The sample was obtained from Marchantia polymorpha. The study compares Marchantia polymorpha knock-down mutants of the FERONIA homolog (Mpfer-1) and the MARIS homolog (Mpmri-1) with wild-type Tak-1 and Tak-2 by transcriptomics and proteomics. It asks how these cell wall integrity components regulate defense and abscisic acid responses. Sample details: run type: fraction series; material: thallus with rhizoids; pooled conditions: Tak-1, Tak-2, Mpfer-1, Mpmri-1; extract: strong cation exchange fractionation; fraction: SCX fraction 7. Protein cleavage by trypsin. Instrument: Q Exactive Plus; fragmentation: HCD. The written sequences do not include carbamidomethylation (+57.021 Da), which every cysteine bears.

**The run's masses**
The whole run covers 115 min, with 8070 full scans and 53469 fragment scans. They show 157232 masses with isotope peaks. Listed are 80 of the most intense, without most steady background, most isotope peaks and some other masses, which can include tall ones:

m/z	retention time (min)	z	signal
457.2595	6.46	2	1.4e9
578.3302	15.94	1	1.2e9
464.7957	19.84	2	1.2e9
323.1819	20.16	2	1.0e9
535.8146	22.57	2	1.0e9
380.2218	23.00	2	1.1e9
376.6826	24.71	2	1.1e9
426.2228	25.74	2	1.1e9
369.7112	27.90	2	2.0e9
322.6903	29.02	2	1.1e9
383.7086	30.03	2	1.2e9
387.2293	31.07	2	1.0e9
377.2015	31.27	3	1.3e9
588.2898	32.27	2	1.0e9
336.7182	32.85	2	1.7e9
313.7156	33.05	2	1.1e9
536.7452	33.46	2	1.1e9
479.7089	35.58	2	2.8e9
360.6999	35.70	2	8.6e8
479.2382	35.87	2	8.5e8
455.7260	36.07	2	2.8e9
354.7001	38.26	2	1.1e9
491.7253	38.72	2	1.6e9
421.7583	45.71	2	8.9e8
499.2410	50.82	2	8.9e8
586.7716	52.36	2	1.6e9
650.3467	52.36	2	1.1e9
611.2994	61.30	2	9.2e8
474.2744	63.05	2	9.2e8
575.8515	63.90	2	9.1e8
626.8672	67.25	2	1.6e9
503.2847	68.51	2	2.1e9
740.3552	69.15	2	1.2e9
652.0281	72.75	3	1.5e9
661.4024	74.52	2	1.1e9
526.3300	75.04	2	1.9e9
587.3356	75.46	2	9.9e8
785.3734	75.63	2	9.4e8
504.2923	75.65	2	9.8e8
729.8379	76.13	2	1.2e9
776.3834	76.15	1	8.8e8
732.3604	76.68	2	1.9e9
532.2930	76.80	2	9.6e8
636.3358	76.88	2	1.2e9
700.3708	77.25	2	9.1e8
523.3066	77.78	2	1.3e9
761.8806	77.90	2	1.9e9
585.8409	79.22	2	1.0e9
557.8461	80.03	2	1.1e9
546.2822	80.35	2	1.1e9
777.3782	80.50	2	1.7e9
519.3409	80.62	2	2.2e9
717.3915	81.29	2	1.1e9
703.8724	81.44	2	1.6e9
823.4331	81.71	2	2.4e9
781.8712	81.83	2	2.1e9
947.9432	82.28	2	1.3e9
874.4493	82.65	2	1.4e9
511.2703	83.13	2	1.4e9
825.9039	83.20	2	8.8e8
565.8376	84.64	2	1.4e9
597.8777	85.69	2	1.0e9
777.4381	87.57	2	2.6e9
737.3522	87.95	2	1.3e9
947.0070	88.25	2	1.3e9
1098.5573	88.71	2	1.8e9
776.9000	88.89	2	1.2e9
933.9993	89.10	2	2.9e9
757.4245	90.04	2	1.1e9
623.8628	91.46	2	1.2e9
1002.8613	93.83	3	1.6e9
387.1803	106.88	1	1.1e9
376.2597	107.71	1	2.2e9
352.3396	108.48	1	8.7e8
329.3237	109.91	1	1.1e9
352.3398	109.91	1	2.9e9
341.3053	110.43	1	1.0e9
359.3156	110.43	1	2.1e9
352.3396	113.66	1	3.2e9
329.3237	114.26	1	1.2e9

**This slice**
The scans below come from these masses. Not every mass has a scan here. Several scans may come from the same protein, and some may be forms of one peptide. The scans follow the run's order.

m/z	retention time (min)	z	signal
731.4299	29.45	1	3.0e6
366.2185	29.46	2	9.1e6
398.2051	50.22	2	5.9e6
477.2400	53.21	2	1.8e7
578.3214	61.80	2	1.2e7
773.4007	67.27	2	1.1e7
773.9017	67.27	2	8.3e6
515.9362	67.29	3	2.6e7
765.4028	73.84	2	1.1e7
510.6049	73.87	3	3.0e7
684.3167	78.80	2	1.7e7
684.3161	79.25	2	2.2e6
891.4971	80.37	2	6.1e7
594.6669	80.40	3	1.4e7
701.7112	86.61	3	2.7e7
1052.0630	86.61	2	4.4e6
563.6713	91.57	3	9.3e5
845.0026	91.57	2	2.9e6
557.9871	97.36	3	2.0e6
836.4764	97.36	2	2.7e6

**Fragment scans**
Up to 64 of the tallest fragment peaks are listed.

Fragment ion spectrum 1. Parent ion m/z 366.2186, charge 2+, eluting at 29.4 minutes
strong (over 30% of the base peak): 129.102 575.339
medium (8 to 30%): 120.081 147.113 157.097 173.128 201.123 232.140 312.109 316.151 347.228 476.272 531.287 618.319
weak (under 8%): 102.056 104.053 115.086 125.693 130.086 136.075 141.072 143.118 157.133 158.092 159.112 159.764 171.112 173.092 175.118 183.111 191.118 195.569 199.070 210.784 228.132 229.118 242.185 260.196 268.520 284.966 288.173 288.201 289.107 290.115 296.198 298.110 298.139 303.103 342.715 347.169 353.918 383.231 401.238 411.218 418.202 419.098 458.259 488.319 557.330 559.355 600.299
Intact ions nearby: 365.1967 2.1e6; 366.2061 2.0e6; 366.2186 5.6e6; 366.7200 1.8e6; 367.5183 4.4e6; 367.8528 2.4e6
Sequence: GVVESLK
Chance of being right: 0.98
Source protein: Isopropylmalate dehydrogenase-like domain-containing protein (AXG93_1913s1520, A0A176WIK8)
Fragment annotation: 147.113 = y1, 260.196 = y2, 347.228 = y3, 476.272 = y4, 575.339 = y5, 288.173 = y5++, 157.097 = b2, 130.086 = y1-NH3, 242.185 = y2-H2O, 458.259 = y4-H2O, 557.330 = y5-H2O, 129.102 = a2, 173.128 = internal SL-CO, 183.111 = internal SL-H2O, 201.123 = internal SL, 229.118 = internal VE, 298.139 = internal VES-H2O, 316.151 = internal VES, 102.056 = immonium E

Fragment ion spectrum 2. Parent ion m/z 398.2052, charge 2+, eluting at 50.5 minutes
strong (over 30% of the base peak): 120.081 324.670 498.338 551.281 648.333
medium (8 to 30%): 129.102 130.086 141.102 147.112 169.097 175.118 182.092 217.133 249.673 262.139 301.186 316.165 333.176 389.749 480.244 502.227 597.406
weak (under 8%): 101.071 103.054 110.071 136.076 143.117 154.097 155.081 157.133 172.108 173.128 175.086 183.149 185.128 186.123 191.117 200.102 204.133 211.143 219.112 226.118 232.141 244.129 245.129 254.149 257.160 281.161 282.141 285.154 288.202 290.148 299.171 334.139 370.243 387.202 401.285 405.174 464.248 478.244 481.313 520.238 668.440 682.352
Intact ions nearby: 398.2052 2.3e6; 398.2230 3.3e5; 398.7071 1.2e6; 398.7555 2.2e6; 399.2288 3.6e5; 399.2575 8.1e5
Sequence: FPAFADK
Chance of being right: 0.99
Source protein: Isopropylmalate dehydrogenase-like domain-containing protein (AXG93_1913s1520, A0A176WIK8)
Fragment annotation: 147.112 = y1, 262.139 = y2, 333.176 = y3, 480.244 = y4, 551.281 = y5, 648.333 = y6, 324.670 = y6++, 245.129 = b2, 316.165 = b3, 129.102 = y1-H2O, 130.086 = y1-NH3, 244.129 = y2-H2O, 217.133 = a2, 141.102 = internal PA-CO, 169.097 = internal PA, 191.117 = internal AF-CO, 219.112 = internal AF, 290.148 = internal AFA, 334.139 = internal FAD, 387.202 = internal PAFA, 405.174 = internal AFAD, 502.227 = internal PAFAD, 120.081 = immonium F
Probable second peptide in the scan: QAVPLLR (2+), giving 175.118 = y1, 200.102 = b2, 288.202 = y2, 299.171 = b3, 401.285 = y3, 498.338 = y4, 597.406 = y5, 668.440 = y6

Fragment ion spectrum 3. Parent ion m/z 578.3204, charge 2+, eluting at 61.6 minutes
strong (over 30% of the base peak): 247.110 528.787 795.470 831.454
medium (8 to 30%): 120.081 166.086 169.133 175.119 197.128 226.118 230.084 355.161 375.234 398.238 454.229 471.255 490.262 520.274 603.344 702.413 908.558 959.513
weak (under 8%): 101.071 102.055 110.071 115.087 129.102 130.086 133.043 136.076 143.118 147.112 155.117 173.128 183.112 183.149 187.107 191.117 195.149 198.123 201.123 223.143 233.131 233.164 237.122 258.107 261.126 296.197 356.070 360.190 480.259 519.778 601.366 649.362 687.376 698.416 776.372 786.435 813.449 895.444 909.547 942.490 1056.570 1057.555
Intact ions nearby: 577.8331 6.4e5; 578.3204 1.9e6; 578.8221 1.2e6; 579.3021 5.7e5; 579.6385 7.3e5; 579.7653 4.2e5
Sequence: VPQEVIDSIR
Chance of being right: 0.99
Source protein: Isopropylmalate dehydrogenase-like domain-containing protein (AXG93_1913s1520, A0A176WIK8)
Fragment annotation: 175.119 = y1, 375.234 = y3, 490.262 = y4, 603.344 = y5, 702.413 = y6, 831.454 = y7, 959.513 = y8, 480.259 = y8++, 1056.570 = y9, 528.787 = y9++, 197.128 = b2, 454.229 = b4, 813.449 = y7-H2O, 942.490 = y8-NH3, 471.255 = y8-H2O++, 519.778 = y9-H2O++, 520.274 = y9-NH3++, 169.133 = a2, 173.128 = internal SI-CO, 183.112 = internal SI-H2O, 198.123 = internal PQ-CO, 201.123 = internal SI, 226.118 = internal PQ, 258.107 = internal QE, 355.161 = internal PQE, 101.071 = immonium Q, 102.055 = immonium E

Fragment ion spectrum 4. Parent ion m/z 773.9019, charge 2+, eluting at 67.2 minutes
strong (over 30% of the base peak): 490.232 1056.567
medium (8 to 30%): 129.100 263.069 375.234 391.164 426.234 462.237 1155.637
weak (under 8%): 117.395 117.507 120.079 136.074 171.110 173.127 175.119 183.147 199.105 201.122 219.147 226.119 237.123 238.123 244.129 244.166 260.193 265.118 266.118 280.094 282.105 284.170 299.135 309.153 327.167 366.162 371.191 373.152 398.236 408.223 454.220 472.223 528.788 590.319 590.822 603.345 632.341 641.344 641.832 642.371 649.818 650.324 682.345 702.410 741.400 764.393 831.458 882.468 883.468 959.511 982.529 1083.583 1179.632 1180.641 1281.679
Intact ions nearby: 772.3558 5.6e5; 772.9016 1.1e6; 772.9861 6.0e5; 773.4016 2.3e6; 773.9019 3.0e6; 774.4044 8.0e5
Sequence: M[Oxidation]DKVPQEVIDSIR at M+1
Chance of being right: 0.99
Source protein: Isopropylmalate dehydrogenase-like domain-containing protein (AXG93_1913s1520, A0A176WIK8)
Fragment annotation: 175.119 = y1, 375.234 = y3, 603.345 = y5, 702.410 = y6, 831.458 = y7, 959.511 = y8, 1056.567 = y9, 528.788 = y9++, 1155.637 = y10, 642.371 = y11++, 263.069 = b2, 391.164 = b3, 490.232 = b4, 327.167 = b3-CH4SO, 373.152 = b3-H2O, 426.234 = b4-CH4SO, 462.237 = a4, 741.400 = prec-CH4SO++, 764.393 = prec-H2O++, 173.127 = internal SI-CO, 201.122 = internal SI, 226.119 = internal PQ, 244.129 = internal DK

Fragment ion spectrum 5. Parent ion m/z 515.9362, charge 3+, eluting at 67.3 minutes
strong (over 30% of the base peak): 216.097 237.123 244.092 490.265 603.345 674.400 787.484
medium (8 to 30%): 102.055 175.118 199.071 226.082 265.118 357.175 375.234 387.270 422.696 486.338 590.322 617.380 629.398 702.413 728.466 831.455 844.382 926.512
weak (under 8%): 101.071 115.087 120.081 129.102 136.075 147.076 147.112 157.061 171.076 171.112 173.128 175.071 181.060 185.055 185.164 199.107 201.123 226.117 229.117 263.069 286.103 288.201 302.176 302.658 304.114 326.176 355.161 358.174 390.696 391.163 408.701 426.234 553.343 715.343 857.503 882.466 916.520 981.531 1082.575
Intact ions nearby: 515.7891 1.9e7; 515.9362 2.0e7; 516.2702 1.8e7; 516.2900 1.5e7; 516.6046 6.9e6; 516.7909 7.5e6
Compared with scan 3, this peptide measures about 390.16 Da heavier. The peaks in common include that scan's y1, y3, y4, y5, y6 and y7. Shifted by that mass: scan 3's b4 to 844.382 (b7 here).
Sequence: M[Oxidation]DKVPQEVIDSIR
Chance of being right: 0.99
Source protein: Isopropylmalate dehydrogenase-like domain-containing protein (AXG93_1913s1520, A0A176WIK8)
Fragment annotation: 175.118 = y1, 288.201 = y2, 375.234 = y3, 490.265 = y4, 603.345 = y5, 302.176 = y5++, 702.413 = y6, 831.455 = y7, 263.069 = b2, 391.163 = b3, 715.343 = b6, 358.174 = b6++, 844.382 = b7, 422.696 = b7++, 237.123 = y4-NH3++, 199.071 = b2-CH4SO, 426.234 = b4-CH4SO, 355.161 = internal PQE, 357.175 = internal QEV, 101.071 = immonium Q, 102.055 = immonium E

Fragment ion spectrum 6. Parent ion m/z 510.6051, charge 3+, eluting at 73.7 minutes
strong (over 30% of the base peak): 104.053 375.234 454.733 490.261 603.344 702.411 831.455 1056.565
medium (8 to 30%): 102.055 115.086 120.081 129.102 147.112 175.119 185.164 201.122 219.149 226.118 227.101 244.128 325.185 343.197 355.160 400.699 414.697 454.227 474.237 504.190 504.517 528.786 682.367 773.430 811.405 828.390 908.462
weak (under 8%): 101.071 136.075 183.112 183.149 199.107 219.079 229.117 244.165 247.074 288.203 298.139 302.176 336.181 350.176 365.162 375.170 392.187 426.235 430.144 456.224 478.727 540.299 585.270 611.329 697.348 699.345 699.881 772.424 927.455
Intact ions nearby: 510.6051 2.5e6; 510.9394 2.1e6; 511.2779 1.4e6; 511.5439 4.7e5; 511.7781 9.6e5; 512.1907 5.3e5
Against scan 5, this peptide measures about 15.99 Da lighter. The peaks in common include that scan's y1, y2, y3, y4, y5, y5++, y6 and y7. Moved by the same mass, divided by the ion's charge: scan 5's b2 to 247.074, b3 to 375.170, b6 to 699.345, b6++ to 350.176, b7 to 828.390.
Sequence: MDKVPQEVIDSIR
Chance of being right: 0.99
Source protein: Isopropylmalate dehydrogenase-like domain-containing protein (AXG93_1913s1520, A0A176WIK8)
Fragment annotation: 175.119 = y1, 288.203 = y2, 375.234 = y3, 490.261 = y4, 603.344 = y5, 302.176 = y5++, 702.411 = y6, 831.455 = y7, 1056.565 = y9, 528.786 = y9++, 699.881 = y12++, 247.074 = b2, 375.170 = b3, 474.237 = b4, 699.345 = b6, 350.176 = b6++, 828.390 = b7, 414.697 = b7++, 927.455 = b8, 343.197 = y6-NH3++, 456.224 = b4-H2O, 219.079 = a2, 183.112 = internal SI-H2O, 201.122 = internal SI, 226.118 = internal PQ, 229.117 = internal EV, 244.128 = internal DK, 325.185 = internal VPQ, 355.160 = internal PQE, 454.227 = internal VPQE, 101.071 = immonium Q, 102.055 = immonium E, 104.053 = immonium M
Probable second peptide in the scan: IPEAAFFAR (2+), giving 611.329 = y5, 682.367 = y6, 811.405 = y7, 908.462 = y8

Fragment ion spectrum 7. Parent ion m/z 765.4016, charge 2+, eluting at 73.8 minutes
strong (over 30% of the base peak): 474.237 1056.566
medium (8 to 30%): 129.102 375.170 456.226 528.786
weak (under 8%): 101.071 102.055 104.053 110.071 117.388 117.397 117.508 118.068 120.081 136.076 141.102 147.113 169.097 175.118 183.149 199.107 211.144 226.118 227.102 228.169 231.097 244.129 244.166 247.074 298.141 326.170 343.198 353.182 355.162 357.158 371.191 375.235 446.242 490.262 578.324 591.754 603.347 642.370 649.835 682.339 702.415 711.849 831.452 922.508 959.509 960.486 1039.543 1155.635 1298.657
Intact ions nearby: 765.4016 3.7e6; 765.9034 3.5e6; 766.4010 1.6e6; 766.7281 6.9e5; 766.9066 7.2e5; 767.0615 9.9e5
The same neutral mass as scan 6, at another charge and at about the same time. The peaks in common include scan 6's y1, y3, y4, y5, y6, y7, y9 and y9++.
Sequence: MDKVPQEVIDSIR
Chance of being right: 0.99
Source protein: Isopropylmalate dehydrogenase-like domain-containing protein (AXG93_1913s1520, A0A176WIK8)
Fragment annotation: 175.118 = y1, 375.235 = y3, 490.262 = y4, 603.347 = y5, 702.415 = y6, 831.452 = y7, 959.509 = y8, 1056.566 = y9, 528.786 = y9++, 1155.635 = y10, 578.324 = y10++, 642.370 = y11++, 247.074 = b2, 375.170 = b3, 474.237 = b4, 343.198 = y6-NH3++, 1039.543 = y9-NH3, 357.158 = b3-H2O, 456.226 = b4-H2O, 446.242 = a4, 226.118 = internal PQ, 228.169 = internal KV, 244.129 = internal DK, 355.162 = internal PQE, 682.339 = internal PQEVID, 101.071 = immonium Q, 102.055 = immonium E, 104.053 = immonium M

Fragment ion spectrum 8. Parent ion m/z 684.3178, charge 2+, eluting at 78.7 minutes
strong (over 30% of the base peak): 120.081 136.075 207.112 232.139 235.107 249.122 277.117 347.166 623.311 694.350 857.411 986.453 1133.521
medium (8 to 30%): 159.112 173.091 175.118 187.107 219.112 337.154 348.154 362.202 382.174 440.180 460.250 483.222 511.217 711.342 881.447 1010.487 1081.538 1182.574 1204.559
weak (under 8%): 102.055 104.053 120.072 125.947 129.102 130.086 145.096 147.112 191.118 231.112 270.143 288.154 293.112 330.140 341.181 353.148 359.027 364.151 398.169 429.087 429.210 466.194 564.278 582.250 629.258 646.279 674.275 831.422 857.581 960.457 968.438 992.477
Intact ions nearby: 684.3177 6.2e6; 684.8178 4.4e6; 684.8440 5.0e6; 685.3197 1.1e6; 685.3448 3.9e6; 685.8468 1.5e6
Sequence: YAFEYAYLN[Deamidated]GR
Chance of being right: 0.99
Source protein: Isopropylmalate dehydrogenase-like domain-containing protein (AXG93_1913s1520, A0A176WIK8)
Fragment annotation: 175.118 = y1, 232.139 = y2, 347.166 = y3, 460.250 = y4, 623.311 = y5, 694.350 = y6, 857.411 = y7, 429.210 = y7++, 986.453 = y8, 1133.521 = y9, 1204.559 = y10, 235.107 = b2, 382.174 = b3, 511.217 = b4, 674.275 = b5, 330.140 = y3-NH3, 968.438 = y8-H2O, 207.112 = a2, 483.222 = a4, 191.118 = internal AF-CO, 219.112 = internal AF, 249.122 = internal FE-CO, 277.117 = internal FE, 293.112 = internal EY, 348.154 = internal AFE, 364.151 = internal EYA, 398.169 = internal YAY, 440.180 = internal FEY, 102.055 = immonium E, 120.081 = immonium F, 136.075 = immonium Y

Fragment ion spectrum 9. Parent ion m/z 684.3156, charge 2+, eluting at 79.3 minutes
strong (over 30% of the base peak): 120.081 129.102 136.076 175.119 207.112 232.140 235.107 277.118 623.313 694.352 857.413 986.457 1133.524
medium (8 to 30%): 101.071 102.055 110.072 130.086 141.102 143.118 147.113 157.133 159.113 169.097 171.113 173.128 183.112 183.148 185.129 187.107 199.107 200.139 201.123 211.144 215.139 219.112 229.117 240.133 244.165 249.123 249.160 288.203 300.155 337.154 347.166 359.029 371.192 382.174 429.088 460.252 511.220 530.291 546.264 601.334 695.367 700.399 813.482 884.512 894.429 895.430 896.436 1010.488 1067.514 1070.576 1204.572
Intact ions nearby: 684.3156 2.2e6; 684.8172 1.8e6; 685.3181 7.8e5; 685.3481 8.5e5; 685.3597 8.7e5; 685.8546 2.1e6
Same precursor as scan 8. Shared peaks include that scan's y2, y3, y4, y5, y6, y7, y8 and y9.
Sequence: YAFEYAYLN[Deamidated]GR
Chance of being right: 0.99
Source protein: Isopropylmalate dehydrogenase-like domain-containing protein (AXG93_1913s1520, A0A176WIK8)
Fragment annotation: 175.119 = y1, 232.140 = y2, 347.166 = y3, 460.252 = y4, 623.313 = y5, 694.352 = y6, 857.413 = y7, 986.457 = y8, 1133.524 = y9, 235.107 = b2, 382.174 = b3, 511.220 = b4, 207.112 = a2, 201.123 = internal LN[Deamidated]-CO, 219.112 = internal AF, 229.117 = internal LN[Deamidated], 249.123 = internal FE-CO, 277.118 = internal FE, 102.055 = immonium E, 120.081 = immonium F, 136.076 = immonium Y

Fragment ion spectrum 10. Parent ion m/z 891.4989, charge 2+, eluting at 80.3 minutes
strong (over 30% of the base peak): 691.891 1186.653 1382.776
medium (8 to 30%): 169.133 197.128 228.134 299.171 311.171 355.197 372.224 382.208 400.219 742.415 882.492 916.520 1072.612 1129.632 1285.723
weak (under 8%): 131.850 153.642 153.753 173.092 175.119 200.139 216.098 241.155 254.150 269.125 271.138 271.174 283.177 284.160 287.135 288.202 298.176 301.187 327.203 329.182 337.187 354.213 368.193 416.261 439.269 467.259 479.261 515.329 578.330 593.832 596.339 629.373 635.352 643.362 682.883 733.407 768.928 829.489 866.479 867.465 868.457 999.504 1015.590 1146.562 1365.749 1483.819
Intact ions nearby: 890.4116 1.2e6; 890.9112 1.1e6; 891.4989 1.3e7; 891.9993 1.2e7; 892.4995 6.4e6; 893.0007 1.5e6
Sequence: GGLATPVGGGVSSLNVQLR
Chance of being right: 0.99
Source protein: Isopropylmalate dehydrogenase-like domain-containing protein (AXG93_1913s1520, A0A176WIK8)
Fragment annotation: 175.119 = y1, 288.202 = y2, 416.261 = y3, 515.329 = y4, 629.373 = y5, 829.489 = y7, 916.520 = y8, 1015.590 = y9, 1072.612 = y10, 1129.632 = y11, 1186.653 = y12, 593.832 = y12++, 1285.723 = y13, 643.362 = y13++, 1382.776 = y14, 691.891 = y14++, 1483.819 = y15, 742.415 = y15++, 228.134 = b3, 299.171 = b4, 400.219 = b5, 596.339 = b7, 866.479 = b11, 271.174 = y2-NH3, 1365.749 = y14-NH3, 682.883 = y14-H2O++, 733.407 = y15-H2O++, 768.928 = y16-H2O++, 382.208 = b5-H2O, 479.261 = b6-H2O, 578.330 = b7-H2O, 635.352 = b8-H2O, 200.139 = a3, 372.224 = a5, 882.492 = prec-H2O++, 169.133 = internal PV-CO, 173.092 = internal AT, 197.128 = internal PV, 254.150 = internal PVG, 271.138 = internal VGGG, 298.176 = internal TPV, 311.171 = internal PVGG, 327.203 = internal LNV, 355.197 = internal TPVG, 368.193 = internal PVGGG, 467.259 = internal PVGGGV

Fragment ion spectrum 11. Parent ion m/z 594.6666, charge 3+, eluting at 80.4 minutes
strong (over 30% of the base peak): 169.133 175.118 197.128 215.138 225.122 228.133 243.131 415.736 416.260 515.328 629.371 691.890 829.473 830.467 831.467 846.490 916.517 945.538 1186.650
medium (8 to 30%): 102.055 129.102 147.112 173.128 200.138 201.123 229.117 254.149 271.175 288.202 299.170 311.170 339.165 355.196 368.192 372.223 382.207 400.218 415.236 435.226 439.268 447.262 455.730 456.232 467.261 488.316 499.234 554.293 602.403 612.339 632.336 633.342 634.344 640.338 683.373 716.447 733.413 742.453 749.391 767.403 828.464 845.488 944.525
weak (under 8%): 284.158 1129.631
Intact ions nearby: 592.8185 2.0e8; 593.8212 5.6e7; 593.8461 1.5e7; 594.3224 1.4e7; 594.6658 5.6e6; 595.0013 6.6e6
The same neutral mass as scan 10, in a different charge state and at about the same time. Recurring here: scan 10's y2, y3, y4, y5, y8, y11, y12 and y14++.
Sequence: GGLATPVGGGVSSLNVQLR
Chance of being right: 0.99
Source protein: Isopropylmalate dehydrogenase-like domain-containing protein (AXG93_1913s1520, A0A176WIK8)
Fragment annotation: 175.118 = y1, 288.202 = y2, 416.260 = y3, 515.328 = y4, 629.371 = y5, 742.453 = y6, 916.517 = y8, 1129.631 = y11, 1186.650 = y12, 691.890 = y14++, 228.133 = b3, 299.170 = b4, 400.218 = b5, 767.403 = b10, 271.175 = y2-NH3, 612.339 = y5-NH3, 683.373 = y14-NH3++, 733.413 = y15-H2O++, 382.207 = b5-H2O, 749.391 = b10-H2O, 200.138 = a3, 372.223 = a5, 254.149 = internal PVG, 311.170 = internal PVGG, 355.196 = internal TPVG, 368.192 = internal PVGGG, 467.261 = internal PVGGGV

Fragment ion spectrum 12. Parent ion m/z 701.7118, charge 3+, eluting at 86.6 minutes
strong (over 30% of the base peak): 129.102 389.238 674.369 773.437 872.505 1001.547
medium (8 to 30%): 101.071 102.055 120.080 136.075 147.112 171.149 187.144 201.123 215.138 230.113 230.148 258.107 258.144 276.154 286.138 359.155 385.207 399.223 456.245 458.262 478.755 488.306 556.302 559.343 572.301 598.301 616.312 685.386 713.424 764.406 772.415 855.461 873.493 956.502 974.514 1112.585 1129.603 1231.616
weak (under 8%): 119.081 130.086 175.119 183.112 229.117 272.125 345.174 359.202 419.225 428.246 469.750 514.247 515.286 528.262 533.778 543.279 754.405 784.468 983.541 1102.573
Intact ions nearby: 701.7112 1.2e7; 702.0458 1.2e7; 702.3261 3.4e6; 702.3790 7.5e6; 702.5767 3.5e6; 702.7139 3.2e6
Sequence: TKDLGGLSTTQEVVDAVLEK
Chance of being right: 0.99
Source protein: Isopropylmalate dehydrogenase-like domain-containing protein (AXG93_1913s1520, A0A176WIK8)
Fragment annotation: 147.112 = y1, 276.154 = y2, 389.238 = y3, 488.306 = y4, 559.343 = y5, 674.369 = y6, 773.437 = y7, 872.505 = y8, 1001.547 = y9, 1129.603 = y10, 230.148 = b2, 345.174 = b3, 458.262 = b4, 515.286 = b5, 258.144 = b5++, 572.301 = b6, 685.386 = b7, 772.415 = b8, 974.514 = b10, 1102.573 = b11, 1231.616 = b12, 616.312 = b12++, 129.102 = y1-H2O, 130.086 = y1-NH3, 428.246 = y8-NH3++, 983.541 = y9-H2O, 1112.585 = y10-NH3, 556.302 = y10-H2O++, 754.405 = b8-H2O, 855.461 = b9-H2O, 956.502 = b10-H2O, 478.755 = b10-H2O++, 543.279 = b11-NH3++, 183.112 = internal LS-H2O, 201.123 = internal LS, 229.117 = internal DL, 230.113 = internal TQ, 258.107 = internal QE, 286.138 = internal DLG, 359.155 = internal TQE, 385.207 = internal VVDA, 399.223 = internal DAVL, 456.245 = internal QEVV, 101.071 = immonium Q, 102.055 = immonium E

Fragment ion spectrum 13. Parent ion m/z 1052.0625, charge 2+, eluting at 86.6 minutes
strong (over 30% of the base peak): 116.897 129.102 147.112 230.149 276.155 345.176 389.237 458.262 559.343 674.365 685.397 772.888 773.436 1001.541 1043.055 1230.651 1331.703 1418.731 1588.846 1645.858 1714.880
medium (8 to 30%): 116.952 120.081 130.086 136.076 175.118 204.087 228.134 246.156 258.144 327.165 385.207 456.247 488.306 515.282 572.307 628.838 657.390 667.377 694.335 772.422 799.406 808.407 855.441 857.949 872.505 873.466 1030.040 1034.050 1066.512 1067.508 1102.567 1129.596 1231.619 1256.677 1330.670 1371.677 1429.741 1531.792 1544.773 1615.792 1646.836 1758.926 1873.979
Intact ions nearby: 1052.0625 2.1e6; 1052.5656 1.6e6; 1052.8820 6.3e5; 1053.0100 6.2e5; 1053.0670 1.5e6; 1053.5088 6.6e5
The same neutral mass as scan 12, in a different charge state and at about the same time. Shared peaks include that scan's y3, y4, y5, y6, y7, y8, y9 and y10.
Sequence: TKDLGGLSTTQEVVDAVLEK
Chance of being right: 0.99
Source protein: Isopropylmalate dehydrogenase-like domain-containing protein (AXG93_1913s1520, A0A176WIK8)
Fragment annotation: 147.112 = y1, 276.155 = y2, 389.237 = y3, 488.306 = y4, 559.343 = y5, 674.365 = y6, 773.436 = y7, 872.505 = y8, 1001.541 = y9, 1129.596 = y10, 1230.651 = y11, 1331.703 = y12, 1418.731 = y13, 1531.792 = y14, 1588.846 = y15, 1645.858 = y16, 1758.926 = y17, 1873.979 = y18, 230.149 = b2, 345.176 = b3, 458.262 = b4, 515.282 = b5, 572.307 = b6, 772.422 = b8, 873.466 = b9, 1102.567 = b11, 1231.619 = b12, 1330.670 = b13, 1429.741 = b14, 1544.773 = b15, 772.888 = b15++, 1615.792 = b16, 808.407 = b16++, 1714.880 = b17, 857.949 = b17++, 129.102 = y1-H2O, 130.086 = y1-NH3, 258.144 = y2-H2O, 327.165 = b3-H2O, 667.377 = b7-H2O, 855.441 = b9-H2O, 799.406 = b16-H2O++, 1043.055 = prec-H2O++, 228.134 = internal LGG, 385.207 = internal VVDA

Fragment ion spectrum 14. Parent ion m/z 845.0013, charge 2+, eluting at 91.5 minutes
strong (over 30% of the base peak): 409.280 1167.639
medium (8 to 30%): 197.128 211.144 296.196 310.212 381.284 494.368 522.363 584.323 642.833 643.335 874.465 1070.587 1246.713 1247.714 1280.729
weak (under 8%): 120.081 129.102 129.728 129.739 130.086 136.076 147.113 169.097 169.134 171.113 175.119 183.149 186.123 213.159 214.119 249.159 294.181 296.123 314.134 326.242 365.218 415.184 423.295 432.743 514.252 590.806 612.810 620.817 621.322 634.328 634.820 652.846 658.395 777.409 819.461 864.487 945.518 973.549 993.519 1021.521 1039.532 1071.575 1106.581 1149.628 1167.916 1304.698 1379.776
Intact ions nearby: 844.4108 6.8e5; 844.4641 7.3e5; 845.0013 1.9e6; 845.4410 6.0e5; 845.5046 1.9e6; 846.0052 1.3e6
Sequence: LPVVLPPVPPAVSEFK
Chance of being right: 0.99
Source protein: Ribosomal protein L46 N-terminal domain-containing protein (AXG93_4448s1110, A0A176VFV7)
Fragment annotation: 147.113 = y1, 294.181 = y2, 777.409 = y7, 874.465 = y8, 1070.587 = y10, 1167.639 = y11, 584.323 = y11++, 1280.729 = y12, 211.144 = b2, 310.212 = b3, 409.280 = b4, 522.363 = b5, 129.102 = y1-H2O, 130.086 = y1-NH3, 1149.628 = y11-H2O, 183.149 = a2, 381.284 = a4, 494.368 = a5, 169.097 = internal PA, 169.134 = internal PV-CO, 171.113 = internal AV, 197.128 = internal PV, 213.159 = internal VL, 296.196 = internal PVV, 365.218 = internal VPPA, 120.081 = immonium F

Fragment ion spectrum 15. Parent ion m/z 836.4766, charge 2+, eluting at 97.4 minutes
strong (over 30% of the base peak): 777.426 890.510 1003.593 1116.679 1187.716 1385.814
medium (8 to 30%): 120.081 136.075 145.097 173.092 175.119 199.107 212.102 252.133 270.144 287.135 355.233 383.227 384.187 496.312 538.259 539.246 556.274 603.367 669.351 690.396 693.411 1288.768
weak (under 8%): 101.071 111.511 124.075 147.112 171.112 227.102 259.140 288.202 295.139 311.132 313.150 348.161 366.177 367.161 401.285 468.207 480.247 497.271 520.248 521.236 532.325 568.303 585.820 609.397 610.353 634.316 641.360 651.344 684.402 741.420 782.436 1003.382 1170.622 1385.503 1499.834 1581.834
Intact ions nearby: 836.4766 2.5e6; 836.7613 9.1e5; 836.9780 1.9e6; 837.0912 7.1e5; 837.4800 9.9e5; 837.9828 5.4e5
Sequence: TANPTAILLSSAMLLR
Chance of being right: 0.99
Source protein: Isopropylmalate dehydrogenase-like domain-containing protein (AXG93_1913s1520, A0A176WIK8)
Fragment annotation: 175.119 = y1, 288.202 = y2, 401.285 = y3, 532.325 = y4, 603.367 = y5, 690.396 = y6, 777.426 = y7, 890.510 = y8, 1003.593 = y9, 1116.679 = y10, 1187.716 = y11, 1288.768 = y12, 1385.814 = y13, 693.411 = y13++, 173.092 = b2, 287.135 = b3, 384.187 = b4, 556.274 = b6, 669.351 = b7, 782.436 = b8, 684.402 = y13-H2O++, 741.420 = y14-H2O++, 366.177 = b4-H2O, 367.161 = b4-NH3, 468.207 = b5-NH3, 538.259 = b6-H2O, 539.246 = b6-NH3, 651.344 = b7-H2O, 145.097 = a2, 259.140 = a3, 641.360 = a7, 171.112 = internal PT-CO, 199.107 = internal PT, 212.102 = internal NP, 252.133 = internal PTA-H2O, 270.144 = internal PTA, 295.139 = internal NPT-H2O, 313.150 = internal NPT, 383.227 = internal PTAI, 496.312 = internal PTAIL, 609.397 = internal PTAILL

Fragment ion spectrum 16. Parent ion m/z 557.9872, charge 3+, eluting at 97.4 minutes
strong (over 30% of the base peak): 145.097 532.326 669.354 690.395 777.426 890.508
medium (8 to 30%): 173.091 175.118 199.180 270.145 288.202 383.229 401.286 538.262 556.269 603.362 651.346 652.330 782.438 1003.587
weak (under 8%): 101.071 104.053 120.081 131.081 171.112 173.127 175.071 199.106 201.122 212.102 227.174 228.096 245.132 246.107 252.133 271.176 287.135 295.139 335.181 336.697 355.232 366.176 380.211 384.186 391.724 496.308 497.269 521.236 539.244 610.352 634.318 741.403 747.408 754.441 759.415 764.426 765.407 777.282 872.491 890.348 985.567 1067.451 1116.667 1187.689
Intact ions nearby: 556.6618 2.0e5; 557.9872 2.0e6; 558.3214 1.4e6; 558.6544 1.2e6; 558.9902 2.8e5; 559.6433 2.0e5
Same neutral mass as scan 15, in a different charge state and at about the same time. Recurring here: that scan's y3, y4, y5, y6, y7, y8, y9 and y10.
Sequence: TANPTAILLSSAMLLR
Chance of being right: 0.99
Source protein: Isopropylmalate dehydrogenase-like domain-containing protein (AXG93_1913s1520, A0A176WIK8)
Fragment annotation: 175.118 = y1, 288.202 = y2, 401.286 = y3, 532.326 = y4, 603.362 = y5, 690.395 = y6, 777.426 = y7, 890.508 = y8, 1003.587 = y9, 1116.667 = y10, 173.091 = b2, 287.135 = b3, 384.186 = b4, 556.269 = b6, 669.354 = b7, 782.438 = b8, 271.176 = y2-NH3, 336.697 = y6-H2O++, 759.415 = y7-H2O, 380.211 = y7-H2O++, 872.491 = y8-H2O, 366.176 = b4-H2O, 538.262 = b6-H2O, 539.244 = b6-NH3, 651.346 = b7-H2O, 652.330 = b7-NH3, 764.426 = b8-H2O, 765.407 = b8-NH3, 145.097 = a2, 754.441 = a8, 171.112 = internal PT-CO, 173.127 = internal LS-CO, 175.071 = internal SS, 199.106 = internal PT, 199.180 = internal IL-CO, 201.122 = internal LS, 212.102 = internal NP, 227.174 = internal IL, 228.096 = internal SSA-H2O, 245.132 = internal ML, 246.107 = internal SSA, 252.133 = internal PTA-H2O, 270.145 = internal PTA, 383.229 = internal PTAI, 496.308 = internal PTAIL, 104.053 = immonium M

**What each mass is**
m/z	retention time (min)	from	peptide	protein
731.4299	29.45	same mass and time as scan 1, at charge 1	GVVESLK	Isopropylmalate dehydrogenase-like domain-containing protein (A0A176WIK8)
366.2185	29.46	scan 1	GVVESLK	Isopropylmalate dehydrogenase-like domain-containing protein (A0A176WIK8)
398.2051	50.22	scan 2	FPAFADK	Isopropylmalate dehydrogenase-like domain-containing protein (A0A176WIK8)
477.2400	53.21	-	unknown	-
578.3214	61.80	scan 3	VPQEVIDSIR	Isopropylmalate dehydrogenase-like domain-containing protein (A0A176WIK8)
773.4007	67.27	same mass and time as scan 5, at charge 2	M[Oxidation]DKVPQEVIDSIR	Isopropylmalate dehydrogenase-like domain-containing protein (A0A176WIK8)
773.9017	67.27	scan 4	M[Oxidation]DKVPQEVIDSIR at M+1	Isopropylmalate dehydrogenase-like domain-containing protein (A0A176WIK8)
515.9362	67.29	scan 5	M[Oxidation]DKVPQEVIDSIR	Isopropylmalate dehydrogenase-like domain-containing protein (A0A176WIK8)
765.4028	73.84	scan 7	MDKVPQEVIDSIR	Isopropylmalate dehydrogenase-like domain-containing protein (A0A176WIK8)
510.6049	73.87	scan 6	MDKVPQEVIDSIR	Isopropylmalate dehydrogenase-like domain-containing protein (A0A176WIK8)
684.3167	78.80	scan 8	YAFEYAYLN[Deamidated]GR	Isopropylmalate dehydrogenase-like domain-containing protein (A0A176WIK8)
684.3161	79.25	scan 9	YAFEYAYLN[Deamidated]GR	Isopropylmalate dehydrogenase-like domain-containing protein (A0A176WIK8)
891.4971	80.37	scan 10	GGLATPVGGGVSSLNVQLR	Isopropylmalate dehydrogenase-like domain-containing protein (A0A176WIK8)
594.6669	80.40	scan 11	GGLATPVGGGVSSLNVQLR	Isopropylmalate dehydrogenase-like domain-containing protein (A0A176WIK8)
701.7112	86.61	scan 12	TKDLGGLSTTQEVVDAVLEK	Isopropylmalate dehydrogenase-like domain-containing protein (A0A176WIK8)
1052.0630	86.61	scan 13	TKDLGGLSTTQEVVDAVLEK	Isopropylmalate dehydrogenase-like domain-containing protein (A0A176WIK8)
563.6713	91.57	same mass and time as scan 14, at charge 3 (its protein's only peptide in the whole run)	LPVVLPPVPPAVSEFK	Ribosomal protein L46 N-terminal domain-containing protein (A0A176VFV7) (rests on one peptide)
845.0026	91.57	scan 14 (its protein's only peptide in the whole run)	LPVVLPPVPPAVSEFK	Ribosomal protein L46 N-terminal domain-containing protein (A0A176VFV7) (rests on one peptide)
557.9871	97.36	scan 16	TANPTAILLSSAMLLR	Isopropylmalate dehydrogenase-like domain-containing protein (A0A176WIK8)
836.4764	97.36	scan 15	TANPTAILLSSAMLLR	Isopropylmalate dehydrogenase-like domain-containing protein (A0A176WIK8)

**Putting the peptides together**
- Scans 1, 2, 3, 4, 5, 6, 7, 8, 9, 10, 11, 12, 13, 15 and 16: 8 peptides of Isopropylmalate dehydrogenase-like domain-containing protein (AXG93_1913s1520, A0A176WIK8). These scans cover residues 100-112, 120-138, 186-192, 205-215, 327-342, 346-352 and 368-387 of its 390 residues.